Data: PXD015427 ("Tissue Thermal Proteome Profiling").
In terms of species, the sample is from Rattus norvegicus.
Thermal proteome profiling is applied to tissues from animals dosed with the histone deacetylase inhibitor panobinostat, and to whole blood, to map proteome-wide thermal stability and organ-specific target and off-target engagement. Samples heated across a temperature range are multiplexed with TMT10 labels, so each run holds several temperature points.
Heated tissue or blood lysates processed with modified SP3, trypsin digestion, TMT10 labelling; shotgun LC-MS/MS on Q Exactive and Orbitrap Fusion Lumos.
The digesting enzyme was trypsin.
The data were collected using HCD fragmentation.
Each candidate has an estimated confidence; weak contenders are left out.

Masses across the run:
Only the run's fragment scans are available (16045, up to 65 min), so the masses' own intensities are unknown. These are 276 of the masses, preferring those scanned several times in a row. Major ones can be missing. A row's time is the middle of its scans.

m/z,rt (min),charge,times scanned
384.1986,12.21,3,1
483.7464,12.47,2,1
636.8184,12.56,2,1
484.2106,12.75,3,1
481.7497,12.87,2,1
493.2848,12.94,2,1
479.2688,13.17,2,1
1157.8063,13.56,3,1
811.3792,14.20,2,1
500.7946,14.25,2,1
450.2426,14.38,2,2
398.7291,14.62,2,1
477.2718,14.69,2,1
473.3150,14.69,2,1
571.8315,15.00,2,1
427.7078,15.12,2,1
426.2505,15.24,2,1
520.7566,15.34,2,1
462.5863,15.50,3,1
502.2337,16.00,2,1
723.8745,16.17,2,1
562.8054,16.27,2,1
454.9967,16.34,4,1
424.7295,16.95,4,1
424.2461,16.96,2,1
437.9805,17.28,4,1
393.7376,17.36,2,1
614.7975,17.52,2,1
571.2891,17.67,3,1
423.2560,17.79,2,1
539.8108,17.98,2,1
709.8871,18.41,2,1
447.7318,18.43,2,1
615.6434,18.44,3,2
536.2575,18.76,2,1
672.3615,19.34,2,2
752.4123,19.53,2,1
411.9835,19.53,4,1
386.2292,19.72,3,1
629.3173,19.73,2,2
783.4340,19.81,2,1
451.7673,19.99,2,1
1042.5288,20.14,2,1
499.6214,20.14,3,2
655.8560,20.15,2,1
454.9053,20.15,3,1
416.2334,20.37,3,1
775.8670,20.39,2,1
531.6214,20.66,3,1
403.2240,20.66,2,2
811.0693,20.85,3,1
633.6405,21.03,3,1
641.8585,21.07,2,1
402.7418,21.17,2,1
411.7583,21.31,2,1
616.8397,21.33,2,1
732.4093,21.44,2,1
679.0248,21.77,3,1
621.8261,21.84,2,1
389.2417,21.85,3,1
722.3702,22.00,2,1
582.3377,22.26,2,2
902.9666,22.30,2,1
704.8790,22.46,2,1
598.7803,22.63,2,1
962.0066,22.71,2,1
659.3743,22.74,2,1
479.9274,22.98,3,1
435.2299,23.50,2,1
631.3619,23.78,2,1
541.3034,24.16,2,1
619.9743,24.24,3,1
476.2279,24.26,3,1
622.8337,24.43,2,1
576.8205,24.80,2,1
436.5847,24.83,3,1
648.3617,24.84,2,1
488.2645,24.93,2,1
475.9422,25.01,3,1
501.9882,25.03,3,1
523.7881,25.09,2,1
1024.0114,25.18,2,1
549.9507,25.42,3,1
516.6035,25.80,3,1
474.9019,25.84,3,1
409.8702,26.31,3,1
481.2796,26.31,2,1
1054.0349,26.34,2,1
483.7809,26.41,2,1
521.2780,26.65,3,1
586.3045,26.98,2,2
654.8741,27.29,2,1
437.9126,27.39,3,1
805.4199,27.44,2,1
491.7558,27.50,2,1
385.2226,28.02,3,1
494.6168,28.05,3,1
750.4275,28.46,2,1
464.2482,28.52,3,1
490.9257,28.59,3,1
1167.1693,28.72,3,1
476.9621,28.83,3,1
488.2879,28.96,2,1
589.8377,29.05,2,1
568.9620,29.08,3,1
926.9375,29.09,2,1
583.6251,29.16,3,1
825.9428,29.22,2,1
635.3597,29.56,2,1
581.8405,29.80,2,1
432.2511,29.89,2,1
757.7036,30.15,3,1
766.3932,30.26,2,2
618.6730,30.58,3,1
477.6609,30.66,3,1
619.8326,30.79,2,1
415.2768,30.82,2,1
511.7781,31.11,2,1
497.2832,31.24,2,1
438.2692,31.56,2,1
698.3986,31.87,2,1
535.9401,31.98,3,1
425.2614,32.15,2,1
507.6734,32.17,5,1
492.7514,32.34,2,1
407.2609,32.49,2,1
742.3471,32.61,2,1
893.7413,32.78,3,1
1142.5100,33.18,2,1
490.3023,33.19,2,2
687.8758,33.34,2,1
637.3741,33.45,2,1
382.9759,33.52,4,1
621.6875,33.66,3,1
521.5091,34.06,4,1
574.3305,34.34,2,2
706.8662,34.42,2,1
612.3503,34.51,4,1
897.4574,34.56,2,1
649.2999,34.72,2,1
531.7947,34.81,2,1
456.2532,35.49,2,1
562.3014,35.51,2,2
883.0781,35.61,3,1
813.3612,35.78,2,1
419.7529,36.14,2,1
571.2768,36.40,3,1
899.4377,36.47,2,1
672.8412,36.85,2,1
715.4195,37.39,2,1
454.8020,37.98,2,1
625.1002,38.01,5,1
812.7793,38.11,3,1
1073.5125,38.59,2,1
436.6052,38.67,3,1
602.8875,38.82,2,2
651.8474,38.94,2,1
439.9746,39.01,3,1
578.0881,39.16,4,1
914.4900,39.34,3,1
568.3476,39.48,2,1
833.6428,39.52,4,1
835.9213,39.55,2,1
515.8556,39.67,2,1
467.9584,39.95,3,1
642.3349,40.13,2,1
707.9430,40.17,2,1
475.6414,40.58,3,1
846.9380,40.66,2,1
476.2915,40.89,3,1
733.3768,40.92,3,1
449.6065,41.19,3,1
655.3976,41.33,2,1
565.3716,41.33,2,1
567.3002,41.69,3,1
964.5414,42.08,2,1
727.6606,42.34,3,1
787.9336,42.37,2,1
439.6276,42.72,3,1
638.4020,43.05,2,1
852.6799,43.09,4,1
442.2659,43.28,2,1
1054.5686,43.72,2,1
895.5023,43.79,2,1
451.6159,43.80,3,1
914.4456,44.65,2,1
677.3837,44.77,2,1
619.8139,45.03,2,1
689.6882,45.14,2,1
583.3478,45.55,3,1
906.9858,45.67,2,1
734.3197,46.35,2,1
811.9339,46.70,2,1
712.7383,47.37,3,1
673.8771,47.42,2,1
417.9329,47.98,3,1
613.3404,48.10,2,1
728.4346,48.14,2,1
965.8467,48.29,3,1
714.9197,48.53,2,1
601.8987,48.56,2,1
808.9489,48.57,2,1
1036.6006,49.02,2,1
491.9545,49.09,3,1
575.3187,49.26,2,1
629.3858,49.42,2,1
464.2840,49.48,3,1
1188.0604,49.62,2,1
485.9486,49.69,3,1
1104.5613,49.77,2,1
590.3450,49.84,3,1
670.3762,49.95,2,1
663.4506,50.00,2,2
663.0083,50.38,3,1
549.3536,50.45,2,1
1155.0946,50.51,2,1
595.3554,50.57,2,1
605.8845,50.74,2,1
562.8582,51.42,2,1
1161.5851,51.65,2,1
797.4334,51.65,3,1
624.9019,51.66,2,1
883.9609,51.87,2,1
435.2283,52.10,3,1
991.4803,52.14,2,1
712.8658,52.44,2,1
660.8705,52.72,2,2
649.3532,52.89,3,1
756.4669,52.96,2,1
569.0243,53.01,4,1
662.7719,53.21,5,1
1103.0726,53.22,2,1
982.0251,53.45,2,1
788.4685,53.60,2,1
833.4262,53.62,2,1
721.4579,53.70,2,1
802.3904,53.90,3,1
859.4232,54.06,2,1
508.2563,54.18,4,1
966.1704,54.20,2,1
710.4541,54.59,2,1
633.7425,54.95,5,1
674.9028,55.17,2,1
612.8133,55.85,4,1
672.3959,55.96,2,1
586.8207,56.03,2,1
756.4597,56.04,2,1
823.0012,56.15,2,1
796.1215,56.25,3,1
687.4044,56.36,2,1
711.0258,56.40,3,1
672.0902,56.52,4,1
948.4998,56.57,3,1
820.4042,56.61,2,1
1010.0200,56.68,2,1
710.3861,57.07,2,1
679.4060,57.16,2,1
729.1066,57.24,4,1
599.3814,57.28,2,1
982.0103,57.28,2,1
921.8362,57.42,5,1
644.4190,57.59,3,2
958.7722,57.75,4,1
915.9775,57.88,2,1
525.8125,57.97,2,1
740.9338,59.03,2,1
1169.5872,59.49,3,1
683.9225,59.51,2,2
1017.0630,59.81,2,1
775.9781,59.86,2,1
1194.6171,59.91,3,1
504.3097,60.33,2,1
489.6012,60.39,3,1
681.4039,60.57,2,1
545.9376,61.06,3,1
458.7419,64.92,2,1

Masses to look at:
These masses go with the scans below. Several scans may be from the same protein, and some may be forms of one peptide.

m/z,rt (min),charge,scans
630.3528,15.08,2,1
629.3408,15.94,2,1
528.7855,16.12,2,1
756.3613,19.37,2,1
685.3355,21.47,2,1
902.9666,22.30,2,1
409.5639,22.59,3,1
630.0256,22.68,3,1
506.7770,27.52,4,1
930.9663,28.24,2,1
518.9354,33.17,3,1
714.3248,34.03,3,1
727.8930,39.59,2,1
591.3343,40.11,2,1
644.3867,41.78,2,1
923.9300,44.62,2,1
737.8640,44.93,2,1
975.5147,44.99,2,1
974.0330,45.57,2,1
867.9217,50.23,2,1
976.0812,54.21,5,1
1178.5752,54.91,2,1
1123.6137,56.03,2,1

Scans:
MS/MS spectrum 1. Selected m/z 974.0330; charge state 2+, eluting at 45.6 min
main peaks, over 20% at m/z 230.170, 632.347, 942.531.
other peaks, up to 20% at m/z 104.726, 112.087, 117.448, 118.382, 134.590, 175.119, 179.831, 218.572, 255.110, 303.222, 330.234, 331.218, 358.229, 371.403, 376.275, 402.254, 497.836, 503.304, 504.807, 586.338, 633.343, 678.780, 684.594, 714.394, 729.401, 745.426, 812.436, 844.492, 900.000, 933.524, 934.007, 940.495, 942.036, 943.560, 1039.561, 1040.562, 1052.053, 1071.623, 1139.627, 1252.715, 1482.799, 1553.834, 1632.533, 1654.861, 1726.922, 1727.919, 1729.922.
Annotated peaks: 175.119 y1 +R; 729.401 y8; 331.218 b1 +(tmt)-T; 402.254 b2 +A; 503.304 b3 +T; 632.347 b4 +E; 745.426 b5 +I; 844.492 b6 +V; 943.560 b7 +V; 1071.623 b8 +Q; 812.436 y9-CH4SO; 940.495 y10-CH4SO; 1039.561 y11-CH4SO; 303.222 a1; 942.036 prec-CH4SO++; 112.087 immonium R-NH3; 230.170 tag ion; 1040.562 y11-CH4SO isotope
Match: (tmt)-TATEIVVQM(ox)AAANGIGR
Conf.: near certain, 99%
Source protein: Phosphoglucomutase-like protein 5 (Pgm5, D3ZVR9)

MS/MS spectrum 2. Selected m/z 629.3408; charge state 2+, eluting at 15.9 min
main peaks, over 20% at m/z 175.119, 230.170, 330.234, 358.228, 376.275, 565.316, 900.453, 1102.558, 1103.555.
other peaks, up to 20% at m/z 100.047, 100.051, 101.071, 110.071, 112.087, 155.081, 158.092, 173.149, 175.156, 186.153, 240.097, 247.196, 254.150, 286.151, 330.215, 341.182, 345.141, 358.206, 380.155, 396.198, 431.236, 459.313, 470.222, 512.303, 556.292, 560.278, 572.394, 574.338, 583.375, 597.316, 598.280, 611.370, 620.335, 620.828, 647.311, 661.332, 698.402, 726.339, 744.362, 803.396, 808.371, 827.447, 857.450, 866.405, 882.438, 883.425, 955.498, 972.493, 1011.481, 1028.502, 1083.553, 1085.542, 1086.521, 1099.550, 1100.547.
Annotated peaks: 175.119 y1 +R; 431.236 y3 +QQ; 560.278 y4 +E; 647.311 y5 +S; 803.396 y7 +GV; 900.453 y8 +P; 358.228 b1 +(tmt)-Q; 512.303 b3 +PG; 611.370 b4 +V; 698.402 b5 +S; 827.447 b6 +E; 955.498 b7 +Q; 1083.553 b8 +Q; 158.092 y1-NH3; 286.151 y2-NH3; 882.438 y8-H2O; 883.425 y8-NH3; 330.234 a1; 583.375 a4; 620.335 prec-H2O++; 620.828 prec-NH3++; 155.081 PG internal; 254.150 PGV internal; 341.182 PGVS internal; 345.141 SEQ internal; 470.222 PGVSE internal; 598.280 PGVSEQ internal; 101.071 immonium Q; 112.087 immonium R-NH3; 230.170 tag ion
Match: (tmt)-QPGVSEQQR
Conf.: near certain, 99%
Source protein: Metastasis-associated gene family, member 2 (Mta2, B2GV01)

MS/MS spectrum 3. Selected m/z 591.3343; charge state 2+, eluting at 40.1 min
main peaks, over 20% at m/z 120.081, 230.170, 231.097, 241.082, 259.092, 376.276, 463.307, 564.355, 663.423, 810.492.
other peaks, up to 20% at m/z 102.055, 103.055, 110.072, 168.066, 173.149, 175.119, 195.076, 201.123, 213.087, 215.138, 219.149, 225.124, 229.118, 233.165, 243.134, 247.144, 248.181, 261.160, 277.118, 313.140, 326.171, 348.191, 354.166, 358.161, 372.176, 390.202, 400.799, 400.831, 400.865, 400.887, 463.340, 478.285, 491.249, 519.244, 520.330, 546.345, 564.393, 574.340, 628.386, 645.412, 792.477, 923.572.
Annotated peaks: 376.276 y1 +K(tmt); 463.307 y2 +S; 564.355 y3 +T; 663.423 y4 +V; 810.492 y5 +F; 923.572 y6 +L; 259.092 b2 +EE; 372.176 b3 +L; 519.244 b4 +F; 546.345 y3-H2O; 645.412 y4-H2O; 792.477 y5-H2O; 241.082 b2-H2O; 354.166 b3-H2O; 102.055 a1; 231.097 a2; 491.249 a4; 201.123 VT internal; 215.138 EL-CO internal; 219.149 FV-CO internal; 225.124 EL-H2O internal; 233.165 LF-CO internal; 243.134 EL internal; 247.144 FV internal; 261.160 LF internal; 348.191 FVT internal; 390.202 ELF internal; 120.081 immonium F; 230.170 tag ion
Match: EELFVTSK(tmt)
Conf.: near certain, 99%
Source protein: Aldo-keto reductase family 1 member A1 (Akr1a1, P51635)

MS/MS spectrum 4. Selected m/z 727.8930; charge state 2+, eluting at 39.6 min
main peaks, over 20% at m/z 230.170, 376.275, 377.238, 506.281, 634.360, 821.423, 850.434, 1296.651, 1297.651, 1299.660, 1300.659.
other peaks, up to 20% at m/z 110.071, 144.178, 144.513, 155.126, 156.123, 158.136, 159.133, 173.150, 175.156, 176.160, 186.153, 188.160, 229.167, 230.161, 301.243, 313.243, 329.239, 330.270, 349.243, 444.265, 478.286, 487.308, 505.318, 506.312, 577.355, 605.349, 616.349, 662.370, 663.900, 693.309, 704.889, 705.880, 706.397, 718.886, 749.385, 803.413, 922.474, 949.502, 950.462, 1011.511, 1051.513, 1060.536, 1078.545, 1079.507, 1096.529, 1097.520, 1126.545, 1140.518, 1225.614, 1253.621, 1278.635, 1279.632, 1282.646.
Annotated peaks: 376.275 y1 +K(tmt); 505.318 y2 +E; 634.360 y3 +E; 749.385 y4 +D; 850.434 y5 +T; 949.502 y6 +V; 1078.545 y7 +E; 377.238 b1 +(tmt)-F; 506.281 b2 +E; 605.349 b3 +V; 706.397 b4 +T; 821.423 b5 +D; 950.462 b6 +E; 1079.507 b7 +E; 487.308 y2-H2O; 616.349 y3-H2O; 1060.536 y7-H2O; 803.413 b5-H2O; 349.243 a1; 478.286 a2; 577.355 a3; 922.474 a6; 1051.513 a7; 718.886 prec-H2O++; 230.170 tag ion
Match: (tmt)-FEVTDEEK(tmt)
Conf.: near certain, 99%
Source protein: Transmembrane protein 134 (Tmem134, D3ZF56)

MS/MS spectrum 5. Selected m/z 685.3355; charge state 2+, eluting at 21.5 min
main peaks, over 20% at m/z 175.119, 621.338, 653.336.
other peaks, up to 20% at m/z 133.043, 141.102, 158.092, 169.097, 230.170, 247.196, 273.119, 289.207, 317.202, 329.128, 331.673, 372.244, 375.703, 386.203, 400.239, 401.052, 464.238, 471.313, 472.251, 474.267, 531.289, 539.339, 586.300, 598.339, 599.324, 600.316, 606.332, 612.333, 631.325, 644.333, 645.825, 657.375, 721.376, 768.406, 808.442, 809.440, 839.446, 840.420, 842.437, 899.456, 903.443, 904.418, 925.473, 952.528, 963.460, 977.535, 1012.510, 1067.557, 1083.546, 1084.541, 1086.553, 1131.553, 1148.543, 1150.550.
Annotated peaks: 175.119 y1 +R; 474.267 y4 +ALD; 317.202 b1 +(tmt)-S; 464.238 b2 +M(ox); 158.092 y1-NH3; 273.119 y2-NH3; 386.203 y3-NH3; 842.437 y8-CH4SO; 400.239 b2-CH4SO; 598.339 b4-CH4SO; 644.333 b4-H2O; 903.443 b7-CH4SO; 1131.553 b9-CH4SO; 289.207 a1; 653.336 prec-CH4SO++; 230.170 tag ion
Match: (tmt)-SM(ox)PTSM(ox)ALDR
Conf.: very likely, 90%
Source protein: Phosphoglucomutase-like protein 5 (Pgm5, D3ZVR9)

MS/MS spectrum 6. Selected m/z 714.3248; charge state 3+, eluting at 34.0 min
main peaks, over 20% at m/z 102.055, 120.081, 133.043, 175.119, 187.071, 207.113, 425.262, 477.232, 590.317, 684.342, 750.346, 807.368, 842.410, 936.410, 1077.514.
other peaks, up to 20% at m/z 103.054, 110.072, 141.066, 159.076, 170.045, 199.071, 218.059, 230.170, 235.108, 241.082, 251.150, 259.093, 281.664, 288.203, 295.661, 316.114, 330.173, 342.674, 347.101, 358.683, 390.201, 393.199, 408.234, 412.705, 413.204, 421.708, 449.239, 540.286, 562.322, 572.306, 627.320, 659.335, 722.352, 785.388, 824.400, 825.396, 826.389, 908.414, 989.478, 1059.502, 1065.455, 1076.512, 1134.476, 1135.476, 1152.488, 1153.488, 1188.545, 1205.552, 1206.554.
Annotated peaks: 175.119 y1 +R; 288.203 y2 +L; 425.262 y3 +H; 540.286 y4 +D; 627.320 y5 +S; 684.342 y6 +G; 342.674 y6++; 785.388 y7 +T; 393.199 y7++; 842.410 y8 +G; 421.708 y8++; 989.478 y9 +F; 1076.512 y10 +S; 1205.552 y11 +E; 390.201 b1 +(tmt)-C(cam); 477.232 b2 +S; 590.317 b3 +L; 750.346 b4 +C(cam); 807.368 b5 +G; 936.410 b6 +E; 1065.455 b7 +E; 1152.488 b8 +S; 408.234 y3-NH3; 824.400 y8-H2O; 412.705 y8-H2O++; 572.306 b3-H2O; 1134.476 b8-H2O; 449.239 a2; 562.322 a3; 722.352 a4; 908.414 a6; 141.066 GT-H2O internal; 159.076 GT internal; 187.071 GE internal; 207.113 SF-CO internal; 218.059 C(cam)G internal; 235.108 SF internal; 241.082 EE-H2O internal; 251.150 HL internal; 259.093 EE internal; 316.114 GEE internal; 347.101 C(cam)GE internal; 102.055 immonium E; 110.072 immonium H; 120.081 immonium F; 133.043 immonium C(cam); 230.170 tag ion; 1135.476 b8-H2O isotope; 1153.488 b8 isotope; 1206.554 y11 isotope
Match: (tmt)-C(cam)SLC(cam)GEESFGTGSDHLR
Conf.: near certain, 99%
Source protein: Phosphoglucomutase-like protein 5 (Pgm5, D3ZVR9)

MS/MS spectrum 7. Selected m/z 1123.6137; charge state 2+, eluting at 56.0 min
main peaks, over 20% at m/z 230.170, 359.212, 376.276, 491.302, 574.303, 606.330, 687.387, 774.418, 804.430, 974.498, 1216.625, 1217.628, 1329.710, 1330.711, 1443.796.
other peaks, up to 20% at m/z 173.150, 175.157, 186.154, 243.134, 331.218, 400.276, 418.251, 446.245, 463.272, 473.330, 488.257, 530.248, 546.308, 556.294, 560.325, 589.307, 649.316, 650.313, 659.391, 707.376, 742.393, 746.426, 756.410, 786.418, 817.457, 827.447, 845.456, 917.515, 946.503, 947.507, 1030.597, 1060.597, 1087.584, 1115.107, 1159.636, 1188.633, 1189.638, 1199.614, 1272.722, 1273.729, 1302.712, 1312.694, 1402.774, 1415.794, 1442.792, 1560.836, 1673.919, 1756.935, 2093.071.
Annotated peaks: 376.276 y1 +K(tmt); 491.302 y2 +D; 606.330 y3 +N(deam); 707.376 y4 +T; 804.430 y5 +P; 917.515 y6 +L; 1030.597 y7 +L; 1159.636 y8 +E; 1272.722 y9 +I; 359.212 b1 +(tmt)-E; 446.245 b2 +S; 574.303 b3 +Q; 687.387 b4 +I; 774.418 b5 +S; 845.456 b6 +A; 974.498 b7 +E; 1087.584 b8 +I; 1216.625 b9 +E; 1329.710 b10 +L; 1442.792 b11 +L; 589.307 y3-NH3; 786.418 y5-H2O; 556.294 b3-H2O; 756.410 b5-H2O; 827.447 b6-H2O; 1312.694 b10-NH3; 331.218 a1; 418.251 a2; 546.308 a3; 659.391 a4; 746.426 a5; 817.457 a6; 946.503 a7; 1188.633 a9; 1115.107 prec-NH3++; 243.134 EI internal; 230.170 tag ion; 947.507 a7 isotope; 1189.638 a9 isotope; 1217.628 b9 isotope; 1273.729 y9 isotope; 1330.711 b10 isotope
Match: (tmt)-ESQISAEIELLPTN(deam)DK(tmt)
Conf.: near certain, 99%
Source protein: AP-2 complex subunit mu (Ap2m1, P84092)

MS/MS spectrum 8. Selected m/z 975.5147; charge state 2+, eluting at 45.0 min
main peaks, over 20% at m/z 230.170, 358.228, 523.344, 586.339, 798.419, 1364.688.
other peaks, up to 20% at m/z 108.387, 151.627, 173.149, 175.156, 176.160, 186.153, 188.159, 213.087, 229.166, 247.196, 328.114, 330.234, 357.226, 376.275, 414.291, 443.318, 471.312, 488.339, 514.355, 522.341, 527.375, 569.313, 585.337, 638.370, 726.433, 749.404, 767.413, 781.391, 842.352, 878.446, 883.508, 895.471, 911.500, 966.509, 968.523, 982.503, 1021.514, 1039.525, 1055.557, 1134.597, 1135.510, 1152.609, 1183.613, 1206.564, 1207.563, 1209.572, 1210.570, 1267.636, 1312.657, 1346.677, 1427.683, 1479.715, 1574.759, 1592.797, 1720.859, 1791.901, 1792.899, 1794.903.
Annotated peaks: 376.275 y1 +K(tmt); 523.344 y2 +F; 638.370 y3 +D; 767.413 y4 +E; 895.471 y5 +Q; 982.503 y6 +S; 1039.525 y7 +G; 1152.609 y8 +L; 1267.636 y9 +D; 1364.688 y10 +P; 1479.715 y11 +D; 1592.797 y12 +I; 358.228 b1 +(tmt)-Q; 471.312 b2 +I; 586.339 b3 +D; 798.419 b5 +PD; 911.500 b6 +L; 968.523 b7 +G; 1055.557 b8 +S; 1183.613 b9 +Q; 1312.657 b10 +E; 1427.683 b11 +D; 1574.759 b12 +F; 749.404 y4-H2O; 878.446 y5-NH3; 1021.514 y7-H2O; 1134.597 y8-H2O; 1346.677 y10-H2O; 569.313 b3-NH3; 781.391 b5-NH3; 330.234 a1; 443.318 a2; 883.508 a6; 966.509 prec-H2O++; 213.087 DP internal; 328.114 DPD internal; 230.170 tag ion
Match: (tmt)-QIDPDLGSQEDFK(tmt)
Conf.: near certain, 99%
Source protein: Amino acid transporter heavy chain SLC3A2 (Slc3a2, Q794F9)

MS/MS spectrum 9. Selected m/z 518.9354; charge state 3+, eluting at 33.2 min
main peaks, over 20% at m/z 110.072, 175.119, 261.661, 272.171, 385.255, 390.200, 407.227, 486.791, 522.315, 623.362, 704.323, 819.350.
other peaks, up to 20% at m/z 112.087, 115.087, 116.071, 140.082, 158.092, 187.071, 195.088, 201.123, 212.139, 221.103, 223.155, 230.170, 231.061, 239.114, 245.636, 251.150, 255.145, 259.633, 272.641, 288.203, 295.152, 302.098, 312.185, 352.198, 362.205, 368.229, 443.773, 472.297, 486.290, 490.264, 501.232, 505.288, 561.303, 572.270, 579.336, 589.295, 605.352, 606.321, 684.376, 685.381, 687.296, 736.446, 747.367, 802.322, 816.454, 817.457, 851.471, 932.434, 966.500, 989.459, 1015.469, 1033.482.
Annotated peaks: 175.119 y1 +R; 272.171 y2 +P; 385.255 y3 +L; 522.315 y4 +H; 261.661 y4++; 623.362 y5 +T; 312.185 y5++; 736.446 y6 +L; 851.471 y7 +D; 966.500 y8 +D; 390.200 b1 +(tmt)-C(cam); 589.295 b3 +QA; 704.323 b4 +D; 819.350 b5 +D; 932.434 b6 +L; 1033.482 b7 +T; 158.092 y1-NH3; 255.145 y2-NH3; 368.229 y3-NH3; 505.288 y4-NH3; 605.352 y5-H2O; 501.232 b2-NH3; 572.270 b3-NH3; 687.296 b4-NH3; 802.322 b5-NH3; 1015.469 b7-H2O; 362.205 a1; 490.264 a2; 561.303 a3; 187.071 AD internal; 221.103 TH-H2O internal; 223.155 HL-CO internal; 231.061 DD internal; 239.114 TH internal; 251.150 HL internal; 302.098 ADD internal; 352.198 LTH internal; 110.072 immonium H; 112.087 immonium R-NH3; 230.170 tag ion
Match: (tmt)-C(cam)QADDLTHLPR
Conf.: near certain, 99%
Source protein: Colony stimulating factor 2 receptor subunit alpha (Csf2ra, A0A0G2KAL6)

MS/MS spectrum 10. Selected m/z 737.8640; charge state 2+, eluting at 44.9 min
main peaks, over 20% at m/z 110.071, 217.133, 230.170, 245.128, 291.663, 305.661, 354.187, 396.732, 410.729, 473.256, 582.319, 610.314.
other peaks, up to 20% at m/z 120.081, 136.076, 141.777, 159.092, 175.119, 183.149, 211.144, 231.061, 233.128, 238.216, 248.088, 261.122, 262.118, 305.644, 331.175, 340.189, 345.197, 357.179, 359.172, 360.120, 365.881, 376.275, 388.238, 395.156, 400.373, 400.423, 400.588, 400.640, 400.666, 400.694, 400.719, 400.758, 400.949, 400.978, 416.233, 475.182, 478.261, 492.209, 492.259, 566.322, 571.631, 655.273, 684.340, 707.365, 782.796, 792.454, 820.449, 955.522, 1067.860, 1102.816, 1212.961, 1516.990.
Annotated peaks: 248.088 y2 +ND; 395.156 y3 +F; 492.209 y4 +P; 655.273 y5 +Y; 345.197 b1 +(tmt)-D; 416.233 b2 +A; 473.256 b3 +G; 610.314 b4 +H; 707.365 b5 +P; 354.187 b5++; 820.449 b6 +L; 410.729 b6++; 492.259 b7++ +Y; 231.061 y2-NH3; 475.182 y4-NH3; 388.238 a2; 582.319 a4; 792.454 a6; 183.149 PL-CO internal; 211.144 PL internal; 217.133 PF-CO internal; 233.128 YP-CO internal; 245.128 PF internal; 261.122 YP internal; 262.118 FN internal; 359.172 PFN internal; 110.071 immonium H; 120.081 immonium F; 136.076 immonium Y; 230.170 tag ion
Match: (tmt)-DAGHPLYPFND
Conf.: near certain, 99%
Source protein: Aldo-keto reductase family 1 member A1 (Akr1a1, P51635)

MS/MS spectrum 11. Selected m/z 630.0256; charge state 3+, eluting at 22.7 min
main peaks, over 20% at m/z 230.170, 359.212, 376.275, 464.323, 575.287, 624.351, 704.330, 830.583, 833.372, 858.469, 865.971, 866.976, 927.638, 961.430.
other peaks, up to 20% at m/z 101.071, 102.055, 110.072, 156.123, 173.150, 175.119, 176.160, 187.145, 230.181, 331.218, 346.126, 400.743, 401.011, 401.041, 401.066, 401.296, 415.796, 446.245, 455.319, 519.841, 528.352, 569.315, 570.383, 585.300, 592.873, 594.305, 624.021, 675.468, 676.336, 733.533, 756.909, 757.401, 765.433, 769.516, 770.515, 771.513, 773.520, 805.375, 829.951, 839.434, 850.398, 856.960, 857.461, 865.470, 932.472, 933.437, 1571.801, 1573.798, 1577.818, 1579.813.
Annotated peaks: 376.275 y1 +K(tmt); 733.533 y2 +K(tmt); 830.583 y3 +P; 415.796 y3++; 927.638 y4 +P; 464.323 y4++; 528.352 y5++ +Q; 592.873 y6++ +E; 765.433 y9++ +SEE; 359.212 b1 +(tmt)-E; 446.245 b2 +S; 575.287 b3 +E; 704.330 b4 +E; 833.372 b5 +E; 961.430 b6 +Q; 519.841 y5-NH3++; 331.218 a1; 676.336 a4; 805.375 a5; 933.437 a6; 624.021 prec-H2O+++; 624.351 prec-NH3+++; 346.126 SEE internal; 455.319 PK(tmt) internal; 101.071 immonium Q; 102.055 immonium E; 230.170 tag ion
Match: (tmt)-ESEEEQPPK(tmt)K(tmt)
Conf.: near certain, 99%
Source protein: Protein DEK (Dek, Q6AXS3)

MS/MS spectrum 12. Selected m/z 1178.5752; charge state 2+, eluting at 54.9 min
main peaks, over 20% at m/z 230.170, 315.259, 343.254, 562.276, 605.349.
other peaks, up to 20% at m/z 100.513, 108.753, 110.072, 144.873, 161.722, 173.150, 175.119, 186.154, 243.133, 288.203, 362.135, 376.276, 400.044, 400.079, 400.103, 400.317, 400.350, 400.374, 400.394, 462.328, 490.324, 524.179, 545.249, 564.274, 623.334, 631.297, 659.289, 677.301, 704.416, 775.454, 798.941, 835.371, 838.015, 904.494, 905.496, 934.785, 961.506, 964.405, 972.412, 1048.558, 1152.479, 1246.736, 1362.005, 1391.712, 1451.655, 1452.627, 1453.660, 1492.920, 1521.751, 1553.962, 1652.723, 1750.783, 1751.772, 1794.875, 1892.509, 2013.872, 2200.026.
Annotated peaks: none made
Match: unknown

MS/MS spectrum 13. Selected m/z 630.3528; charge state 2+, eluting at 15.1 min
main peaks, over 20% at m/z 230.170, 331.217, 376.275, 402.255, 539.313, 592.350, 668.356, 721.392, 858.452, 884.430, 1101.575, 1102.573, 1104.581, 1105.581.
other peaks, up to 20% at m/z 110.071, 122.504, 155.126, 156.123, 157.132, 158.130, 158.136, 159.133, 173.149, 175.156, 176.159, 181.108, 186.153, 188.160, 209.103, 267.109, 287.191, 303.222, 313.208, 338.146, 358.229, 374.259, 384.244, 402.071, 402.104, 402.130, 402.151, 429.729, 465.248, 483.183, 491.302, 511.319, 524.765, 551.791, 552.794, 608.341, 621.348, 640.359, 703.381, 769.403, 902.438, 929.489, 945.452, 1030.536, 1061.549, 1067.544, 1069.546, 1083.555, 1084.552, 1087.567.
Annotated peaks: 376.275 y1 +K(tmt); 491.302 y2 +D; 592.350 y3 +T; 721.392 y4 +E; 858.452 y5 +H; 429.729 y5++; 929.489 y6 +A; 465.248 y6++; 331.217 b1 +(tmt)-T; 402.255 b2 +A; 539.313 b3 +H; 668.356 b4 +E; 769.403 b5 +T; 884.430 b6 +D; 703.381 y4-H2O; 384.244 b2-H2O; 303.222 a1; 374.259 a2; 511.319 a3; 640.359 a4; 621.348 prec-H2O++; 181.108 AH-CO internal; 209.103 AH internal; 267.109 HE internal; 338.146 AHE internal; 483.183 HETD internal; 110.071 immonium H; 230.170 tag ion
Match: (tmt)-TAHETDK(tmt)
Conf.: near certain, 99%
Source protein: Chromobox 1 (Cbx1, A0A8I5ZM96)

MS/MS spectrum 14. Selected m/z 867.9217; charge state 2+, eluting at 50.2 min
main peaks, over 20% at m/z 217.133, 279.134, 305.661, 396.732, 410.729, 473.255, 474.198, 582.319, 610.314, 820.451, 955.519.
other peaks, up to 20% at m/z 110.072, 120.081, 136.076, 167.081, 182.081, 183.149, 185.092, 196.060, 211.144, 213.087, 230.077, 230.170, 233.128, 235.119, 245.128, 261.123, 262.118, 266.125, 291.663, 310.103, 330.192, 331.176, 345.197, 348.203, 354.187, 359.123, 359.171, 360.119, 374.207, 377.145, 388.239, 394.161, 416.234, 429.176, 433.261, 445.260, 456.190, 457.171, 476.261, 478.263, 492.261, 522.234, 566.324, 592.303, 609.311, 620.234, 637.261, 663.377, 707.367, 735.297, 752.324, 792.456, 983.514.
Against scan 10, the neutral mass is about 260.12 Da heavier. Shared peaks include that scan's b1, b2, b3, b4, b5, b6, b6++ and b7++. Moved by the same mass: scan 10's y4 to 752.324 (y6 here).
Annotated peaks: 182.081 y1 +Y; 279.134 y2 +P; 394.161 y3 +D; 752.324 y6 +PFN; 345.197 b1 +(tmt)-D; 416.234 b2 +A; 473.255 b3 +G; 610.314 b4 +H; 707.367 b5 +P; 820.451 b6 +L; 410.729 b6++; 983.514 b7 +Y; 492.261 b7++; 261.123 y2-H2O; 637.261 y5-H2O; 735.297 y6-NH3; 592.303 b4-H2O; 388.239 a2; 445.260 a3; 582.319 a4; 792.456 a6; 955.519 a7; 183.149 PL-CO internal; 185.092 DP-CO internal; 211.144 PL internal; 213.087 DP internal; 217.133 PF-CO internal; 230.077 ND internal; 235.119 HP internal; 245.128 PF internal; 262.118 FN internal; 266.125 AGH internal; 348.203 HPL internal; 359.171 PFN internal; 374.207 PLY internal; 377.145 FND internal; 474.198 PFND internal; 522.234 YPFN internal; 110.072 immonium H; 120.081 immonium F; 136.076 immonium Y; 230.170 tag ion
Match: (tmt)-DAGHPLYPFNDPY
Conf.: near certain, 99%
Source protein: Aldo-keto reductase family 1 member A1 (Akr1a1, P51635)

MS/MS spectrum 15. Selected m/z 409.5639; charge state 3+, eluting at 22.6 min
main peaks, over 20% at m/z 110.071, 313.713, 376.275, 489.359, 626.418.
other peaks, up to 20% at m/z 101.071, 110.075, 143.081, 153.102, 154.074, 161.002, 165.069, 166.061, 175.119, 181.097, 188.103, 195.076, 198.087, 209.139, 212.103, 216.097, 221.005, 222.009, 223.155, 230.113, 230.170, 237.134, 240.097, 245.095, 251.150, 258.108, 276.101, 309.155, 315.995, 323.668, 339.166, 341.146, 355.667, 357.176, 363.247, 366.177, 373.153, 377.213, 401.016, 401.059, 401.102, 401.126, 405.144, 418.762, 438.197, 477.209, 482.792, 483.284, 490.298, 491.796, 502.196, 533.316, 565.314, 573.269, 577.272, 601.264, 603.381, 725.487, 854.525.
Annotated peaks: 376.275 y1 +K(tmt); 489.359 y2 +L; 626.418 y3 +H; 313.713 y3++; 601.264 b5; 573.269 a5; 223.155 HL-CO internal; 251.150 HL internal; 339.166 NLE-H2O internal; 357.176 NLE internal; 110.071 immonium H; 230.170 tag ion
Match: (ac)-MNLEAHLK(tmt)
Conf.: likely, 80%
Source protein: TNF receptor associated factor 7 (Traf7, A0A8I6AMJ5), if the peptide is right

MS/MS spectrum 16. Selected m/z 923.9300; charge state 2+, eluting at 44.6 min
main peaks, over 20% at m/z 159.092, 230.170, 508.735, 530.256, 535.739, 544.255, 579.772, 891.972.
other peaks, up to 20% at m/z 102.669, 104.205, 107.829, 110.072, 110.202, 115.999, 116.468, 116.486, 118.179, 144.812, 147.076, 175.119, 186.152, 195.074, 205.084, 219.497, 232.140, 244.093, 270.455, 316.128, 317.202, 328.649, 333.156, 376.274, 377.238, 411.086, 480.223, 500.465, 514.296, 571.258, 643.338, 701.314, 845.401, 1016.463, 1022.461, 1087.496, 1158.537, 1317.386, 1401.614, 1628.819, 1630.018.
Annotated peaks: 147.076 y1 +Q; 333.156 y2 +W; 377.238 b1 +(tmt)-F; 514.296 b2 +H; 643.338 b3 +E; 845.401 b5 +SD; 1016.463 b7 +NG; 508.735 b7++; 1087.496 b8 +A; 544.255 b8++; 1158.537 b9 +A; 579.772 b9++; 1401.614 b12 +AGD; 701.314 b12++; 316.128 y2-NH3; 535.739 b8-NH3++; 571.258 b9-NH3++; 244.093 AGD internal; 110.072 immonium H; 159.092 immonium W; 230.170 tag ion
Match: (tmt)-FHESDNGAAAGDLWQ
Conf.: near certain, 99%
Source protein: Protein CASP (A0ABK0LWE7)

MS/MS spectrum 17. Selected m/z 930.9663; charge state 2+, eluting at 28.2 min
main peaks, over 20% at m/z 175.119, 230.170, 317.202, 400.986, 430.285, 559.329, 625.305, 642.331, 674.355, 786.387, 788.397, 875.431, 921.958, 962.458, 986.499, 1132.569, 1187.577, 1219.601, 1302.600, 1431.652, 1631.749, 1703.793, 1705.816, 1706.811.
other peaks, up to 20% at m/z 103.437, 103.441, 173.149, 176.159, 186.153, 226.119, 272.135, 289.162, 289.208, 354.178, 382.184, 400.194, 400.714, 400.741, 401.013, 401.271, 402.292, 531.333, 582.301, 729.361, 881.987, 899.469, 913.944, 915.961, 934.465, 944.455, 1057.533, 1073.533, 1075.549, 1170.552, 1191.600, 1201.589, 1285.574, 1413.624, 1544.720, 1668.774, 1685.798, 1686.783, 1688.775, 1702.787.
Annotated peaks: 175.119 y1 +R; 289.162 y2 +N; 642.331 y5 +PQQ; 729.361 y6 +S; 786.387 y7 +G; 899.469 y8 +L; 986.499 y9 +S; 1073.533 y10 +S; 1187.577 y11 +N; 1302.600 y12 +D; 1431.652 y13 +E; 1544.720 y14 +L; 317.202 b1 +(tmt)-S; 430.285 b2 +L; 559.329 b3 +E; 674.355 b4 +D; 788.397 b5 +N; 875.431 b6 +S; 962.458 b7 +S; 1075.549 b8 +L; 1132.569 b9 +G; 1219.601 b10 +S; 272.135 y2-NH3; 400.194 y3-NH3; 625.305 y5-NH3; 1170.552 y11-NH3; 1285.574 y12-NH3; 1413.624 y13-H2O; 944.455 b7-H2O; 1057.533 b8-H2O; 1201.589 b10-H2O; 289.208 a1; 402.292 a2; 531.333 a3; 934.465 a7; 1191.600 a10; 921.958 prec-H2O++; 226.119 PQ internal; 354.178 PQQ internal; 230.170 tag ion
Match: (tmt)-SLEDNSSLGSPQQNR
Conf.: near certain, 99%
Source protein: PH and SEC7 domain-containing protein 4 (Psd4, D3ZPP3)

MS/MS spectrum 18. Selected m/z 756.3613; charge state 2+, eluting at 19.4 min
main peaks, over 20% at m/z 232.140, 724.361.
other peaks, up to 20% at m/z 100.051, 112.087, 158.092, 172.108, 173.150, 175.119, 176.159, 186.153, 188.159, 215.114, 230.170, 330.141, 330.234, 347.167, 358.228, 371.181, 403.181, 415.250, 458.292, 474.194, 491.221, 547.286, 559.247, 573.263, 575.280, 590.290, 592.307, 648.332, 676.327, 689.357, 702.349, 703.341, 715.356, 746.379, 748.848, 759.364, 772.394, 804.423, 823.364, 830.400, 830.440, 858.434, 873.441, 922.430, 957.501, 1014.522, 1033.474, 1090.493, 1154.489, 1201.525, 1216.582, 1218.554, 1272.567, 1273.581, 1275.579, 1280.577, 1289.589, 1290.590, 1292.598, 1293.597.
Annotated peaks: 175.119 y1 +R; 232.140 y2 +G; 347.167 y3 +D; 491.221 y5 +GS; 590.290 y6 +V; 689.357 y7 +V; 1154.489 y11; 358.228 b1 +(tmt)-Q; 415.250 b2 +G; 575.280 b3 +C(cam); 676.327 b4 +T; 823.364 b5 +M(ox); 922.430 b6 +V; 1280.577 b10; 158.092 y1-NH3; 215.114 y2-NH3; 330.141 y3-NH3; 474.194 y5-NH3; 573.263 y6-NH3; 772.394 y8-CH4SO; 873.441 y9-CH4SO; 1033.474 y10-CH4SO; 1090.493 y11-CH4SO; 759.364 b5-CH4SO; 858.434 b6-CH4SO; 957.501 b7-CH4SO; 1014.522 b8-CH4SO; 1216.582 b10-CH4SO; 330.234 a1; 547.286 a3; 648.332 a4; 724.361 prec-CH4SO++; 112.087 immonium R-NH3; 230.170 tag ion
Match: (tmt)-QGC(cam)TM(ox)VVGSDGR
Conf.: near certain, 99%
Source protein: Phosphoglucomutase-like protein 5 (Pgm5, D3ZVR9)

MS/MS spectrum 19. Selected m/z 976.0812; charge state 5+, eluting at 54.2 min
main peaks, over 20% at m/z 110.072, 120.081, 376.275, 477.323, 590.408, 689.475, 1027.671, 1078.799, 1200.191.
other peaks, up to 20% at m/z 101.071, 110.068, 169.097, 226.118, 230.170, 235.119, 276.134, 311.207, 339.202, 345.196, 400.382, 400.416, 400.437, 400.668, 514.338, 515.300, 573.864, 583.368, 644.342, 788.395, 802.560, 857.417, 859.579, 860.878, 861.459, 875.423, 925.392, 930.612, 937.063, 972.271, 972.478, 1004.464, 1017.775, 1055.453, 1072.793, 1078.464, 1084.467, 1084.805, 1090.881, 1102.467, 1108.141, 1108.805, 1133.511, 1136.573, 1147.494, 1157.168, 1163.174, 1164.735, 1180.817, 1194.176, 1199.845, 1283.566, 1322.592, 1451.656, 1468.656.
Annotated peaks: 376.275 y1 +K(tmt); 477.323 y2 +T; 590.408 y3 +L; 689.475 y4 +V; 802.560 y5 +I; 859.579 y6 +G; 930.612 y7 +A; 1027.671 y8 +P; 514.338 y8++; 1164.735 y9 +H; 861.459 y21+++; 345.196 b1 +(tmt)-N(deam); 515.300 b3 +GL; 644.342 b4 +E; 788.395 b6 +GS; 875.423 b7 +S; 1004.464 b8 +E; 1133.511 b9 +E; 1468.656 b12 +TSF; 860.878 b14++ +HD; 925.392 b15++ +E; 1055.453 b26+++; 1084.467 b27+++ +S; 1108.141 b28+++ +A; 1157.168 b29+++ +F; 1199.845 b30+++ +Q; 573.864 y9-H2O++; 857.417 b7-H2O; 972.271 prec-NH3^5; 169.097 PA internal; 226.118 PAG internal; 235.119 HP internal; 276.134 FQ internal; 339.202 PAGI internal; 101.071 immonium Q; 110.072 immonium H; 120.081 immonium F; 230.170 tag ion; 972.478 prec-NH3^5 isotope; 1084.805 b27+++ isotope
Match: (tmt)-N(deam)GLEGSSEETSFHDESLQDDRDEIENSAFQIHPAGIVLTK(tmt) picked at isotope +2
Conf.: very likely, 90%
Source protein: Nuclear pore complex protein Nup98-Nup96 (Nup98, P49793)

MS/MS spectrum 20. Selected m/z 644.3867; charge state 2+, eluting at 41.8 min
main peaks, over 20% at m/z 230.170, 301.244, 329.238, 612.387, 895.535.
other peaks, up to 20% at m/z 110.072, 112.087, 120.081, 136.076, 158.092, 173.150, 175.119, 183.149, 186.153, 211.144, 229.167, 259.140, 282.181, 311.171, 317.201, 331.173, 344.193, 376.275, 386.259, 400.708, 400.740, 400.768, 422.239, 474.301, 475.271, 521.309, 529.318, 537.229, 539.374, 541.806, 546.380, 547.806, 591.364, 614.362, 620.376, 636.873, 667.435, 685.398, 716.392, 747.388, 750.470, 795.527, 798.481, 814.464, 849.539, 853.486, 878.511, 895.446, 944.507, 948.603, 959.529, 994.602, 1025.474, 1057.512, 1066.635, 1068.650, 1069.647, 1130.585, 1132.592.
Annotated peaks: 175.119 y1 +R; 474.301 y4 +VVT; 311.171 y5++ +M(ox); 959.529 y9; 329.238 b1 +(tmt)-V; 539.374 b3 +PI; 667.435 b5 +AG; 814.464 b6 +M(ox); 158.092 y1-NH3; 259.140 y2-NH3; 614.362 y6-CH4SO; 331.173 y6-NH3++; 685.398 y7-CH4SO; 798.481 y8-CH4SO; 750.470 b6-CH4SO; 849.539 b7-CH4SO; 895.535 b7-H2O; 948.603 b8-CH4SO; 994.602 b8-H2O; 301.244 a1; 612.387 prec-CH4SO++; 282.181 PIA internal; 112.087 immonium R-NH3; 230.170 tag ion
Match: (tmt)-VPIAGM(ox)VVTR
Conf.: near certain, 99%
Source protein: Rho guanine nucleotide exchange factor 6 (Arhgef6, Q5XXR3)
Probable second peptide in the scan: (tmt)-ALDMSYDHK(tmt)PEDEVELAR, charge 4, m/z 644.83; its peaks: 529.318 b3; 716.392 y6; 747.388 b5; 1025.474 b7; 1057.512 y9

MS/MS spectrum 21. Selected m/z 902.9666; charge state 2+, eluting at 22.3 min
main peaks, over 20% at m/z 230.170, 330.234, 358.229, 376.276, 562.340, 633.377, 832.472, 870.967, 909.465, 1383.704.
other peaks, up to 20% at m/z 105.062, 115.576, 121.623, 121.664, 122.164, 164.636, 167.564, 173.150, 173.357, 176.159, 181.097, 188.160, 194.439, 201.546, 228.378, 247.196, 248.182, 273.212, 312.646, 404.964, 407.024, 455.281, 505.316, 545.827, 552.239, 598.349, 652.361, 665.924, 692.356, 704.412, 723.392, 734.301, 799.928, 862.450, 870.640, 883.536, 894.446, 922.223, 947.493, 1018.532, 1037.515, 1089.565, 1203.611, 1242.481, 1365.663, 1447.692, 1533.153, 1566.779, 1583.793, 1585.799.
Annotated peaks: 376.276 y1 +K(tmt); 505.316 y2 +E; 562.340 y3 +G; 633.377 y4 +A; 704.412 y5 +A; 832.472 y7 +GA; 947.493 y8 +D; 1018.532 y9 +A; 1089.565 y10 +A; 1203.611 y11 +N; 1447.692 y13 +PM(ox); 358.229 b1 +(tmt)-Q; 455.281 b2 +P; 1383.704 y13-CH4SO; 652.361 b4-CH4SO; 723.392 b5-CH4SO; 909.465 b7-CH4SO; 1037.515 b9-CH4SO; 1365.663 b13-CH4SO; 330.234 a1; 870.967 prec-CH4SO++; 894.446 prec-NH3++; 230.170 tag ion
Match: (tmt)-QPM(ox)NAADGAAAGEK(tmt)
Conf.: near certain, 99%
Source protein: Amino acid transporter heavy chain SLC3A2 (Slc3a2, Q794F9)

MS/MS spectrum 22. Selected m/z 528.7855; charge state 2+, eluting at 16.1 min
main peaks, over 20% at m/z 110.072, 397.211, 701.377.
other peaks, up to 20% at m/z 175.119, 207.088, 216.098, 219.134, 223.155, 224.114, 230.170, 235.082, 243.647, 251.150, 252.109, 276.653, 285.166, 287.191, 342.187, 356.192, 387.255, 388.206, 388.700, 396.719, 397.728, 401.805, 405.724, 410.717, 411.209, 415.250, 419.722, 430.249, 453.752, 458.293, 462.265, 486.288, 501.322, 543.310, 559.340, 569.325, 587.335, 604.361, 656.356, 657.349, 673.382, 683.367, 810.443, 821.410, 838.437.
Annotated peaks: 219.134 y2 +IS; 356.192 y3 +H; 287.191 b1 +(tmt)-G; 415.250 b2 +Q; 486.288 b3 +A; 587.335 b4 +T; 701.377 b5 +N; 838.437 b6 +H; 419.722 b6++; 569.325 b4-H2O; 683.367 b5-H2O; 821.410 b6-NH3; 410.717 b6-H2O++; 411.209 b6-NH3++; 387.255 a2; 458.293 a3; 559.340 a4; 673.382 a5; 810.443 a6; 216.098 TN internal; 223.155 HI-CO internal; 224.114 NH-CO internal; 251.150 HI internal; 252.109 NH internal; 110.072 immonium H; 230.170 tag ion
Match: (tmt)-GQATNHIS
Conf.: very likely, 85%
Source protein: Proton-activated chloride channel (Pacc1, Q66H28)

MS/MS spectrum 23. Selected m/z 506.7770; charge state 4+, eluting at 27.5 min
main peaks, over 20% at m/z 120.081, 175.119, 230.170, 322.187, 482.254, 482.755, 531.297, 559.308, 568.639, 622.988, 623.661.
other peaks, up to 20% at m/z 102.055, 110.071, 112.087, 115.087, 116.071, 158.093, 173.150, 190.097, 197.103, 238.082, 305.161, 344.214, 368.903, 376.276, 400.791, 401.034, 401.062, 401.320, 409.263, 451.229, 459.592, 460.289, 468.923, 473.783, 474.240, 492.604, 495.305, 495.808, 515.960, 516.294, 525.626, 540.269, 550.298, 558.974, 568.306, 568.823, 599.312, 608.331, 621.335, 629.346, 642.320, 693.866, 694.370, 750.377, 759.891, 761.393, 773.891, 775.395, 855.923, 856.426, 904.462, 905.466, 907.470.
Annotated peaks: 175.119 y1 +R; 322.187 y2 +F; 451.229 y3 +E; 550.298 y4 +V; 621.335 y5 +A; 750.377 y6 +E; 482.254 y8++ +GR; 409.263 b3++ +(tmt)-TK(tmt)E; 473.783 b4++ +E; 531.297 b5++ +D; 568.306 b11+++; 158.093 y1-NH3; 305.161 y2-NH3; 629.346 b7-NH3++; 693.866 b8-NH3++; 102.055 immonium E; 112.087 immonium R-NH3; 120.081 immonium F; 230.170 tag ion; 694.370 b8-NH3++ isotope
Match: (tmt)-TK(tmt)EEDGREAVEFR
Conf.: near certain, 99%
Source protein: Proton-activated chloride channel (Pacc1, Q66H28)

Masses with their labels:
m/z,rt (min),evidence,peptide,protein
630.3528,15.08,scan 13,(tmt)-TAHETDK(tmt),Cbx1
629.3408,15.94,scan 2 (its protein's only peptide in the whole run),(tmt)-QPGVSEQQR,Mta2 (rests on one peptide)
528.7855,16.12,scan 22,(tmt)-GQATNHIS,Pacc1
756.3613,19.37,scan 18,(tmt)-QGC(cam)TM(ox)VVGSDGR,Pgm5
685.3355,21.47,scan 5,(tmt)-SM(ox)PTSM(ox)ALDR,Pgm5
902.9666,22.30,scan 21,(tmt)-QPM(ox)NAADGAAAGEK(tmt),Slc3a2
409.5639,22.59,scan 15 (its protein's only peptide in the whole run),(ac)-MNLEAHLK(tmt) (uncertain),"Traf7, if the peptide is right (rests on one peptide)"
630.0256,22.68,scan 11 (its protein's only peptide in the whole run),(tmt)-ESEEEQPPK(tmt)K(tmt),Dek (rests on one peptide)
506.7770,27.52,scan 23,(tmt)-TK(tmt)EEDGREAVEFR,Pacc1
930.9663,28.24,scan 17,(tmt)-SLEDNSSLGSPQQNR,Psd4
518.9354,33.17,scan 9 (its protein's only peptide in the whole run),(tmt)-C(cam)QADDLTHLPR,Csf2ra (rests on one peptide)
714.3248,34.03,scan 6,(tmt)-C(cam)SLC(cam)GEESFGTGSDHLR,Pgm5
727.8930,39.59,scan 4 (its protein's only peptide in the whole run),(tmt)-FEVTDEEK(tmt),Tmem134 (rests on one peptide)
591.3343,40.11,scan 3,EELFVTSK(tmt),Akr1a1
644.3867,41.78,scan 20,(tmt)-VPIAGM(ox)VVTR,Arhgef6
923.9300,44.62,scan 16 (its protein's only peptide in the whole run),(tmt)-FHESDNGAAAGDLWQ,Protein CASP (A0ABK0LWE7) (rests on one peptide)
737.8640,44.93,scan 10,(tmt)-DAGHPLYPFND,Akr1a1
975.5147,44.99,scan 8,(tmt)-QIDPDLGSQEDFK(tmt),Slc3a2
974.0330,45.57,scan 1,(tmt)-TATEIVVQM(ox)AAANGIGR,Pgm5
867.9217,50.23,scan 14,(tmt)-DAGHPLYPFNDPY,Akr1a1
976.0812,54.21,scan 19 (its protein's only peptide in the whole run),(tmt)-N(deam)GLEGSSEETSFHDESLQDDRDEIENSAFQIHPAGIVLTK(tmt) picked at isotope +2,Nup98 (rests on one peptide)
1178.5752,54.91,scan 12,not assigned,-
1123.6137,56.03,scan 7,(tmt)-ESQISAEIELLPTN(deam)DK(tmt),Ap2m1

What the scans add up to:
- Scans 1, 5, 6 and 18: 4 peptides of Phosphoglucomutase-like protein 5 (Pgm5, D3ZVR9). These scans cover residues 58-69, 74-90, 339-348 and 376-392 of its 567 residues.
- Scans 3, 10 and 14: 3 peptides of Aldo-keto reductase family 1 member A1 (Akr1a1, P51635). These scans cover residues 73-80 and 313-325 of its 325 residues.
- Scans 8 and 21: 2 peptides of Amino acid transporter heavy chain SLC3A2 (Slc3a2, Q794F9). These scans cover residues 22-35 and 172-184 of its 527 residues.
- Scans 22 and 23: 2 peptides of Proton-activated chloride channel (Pacc1, Q66H28). These scans cover residues 247-259 and 343-350 of its 350 residues.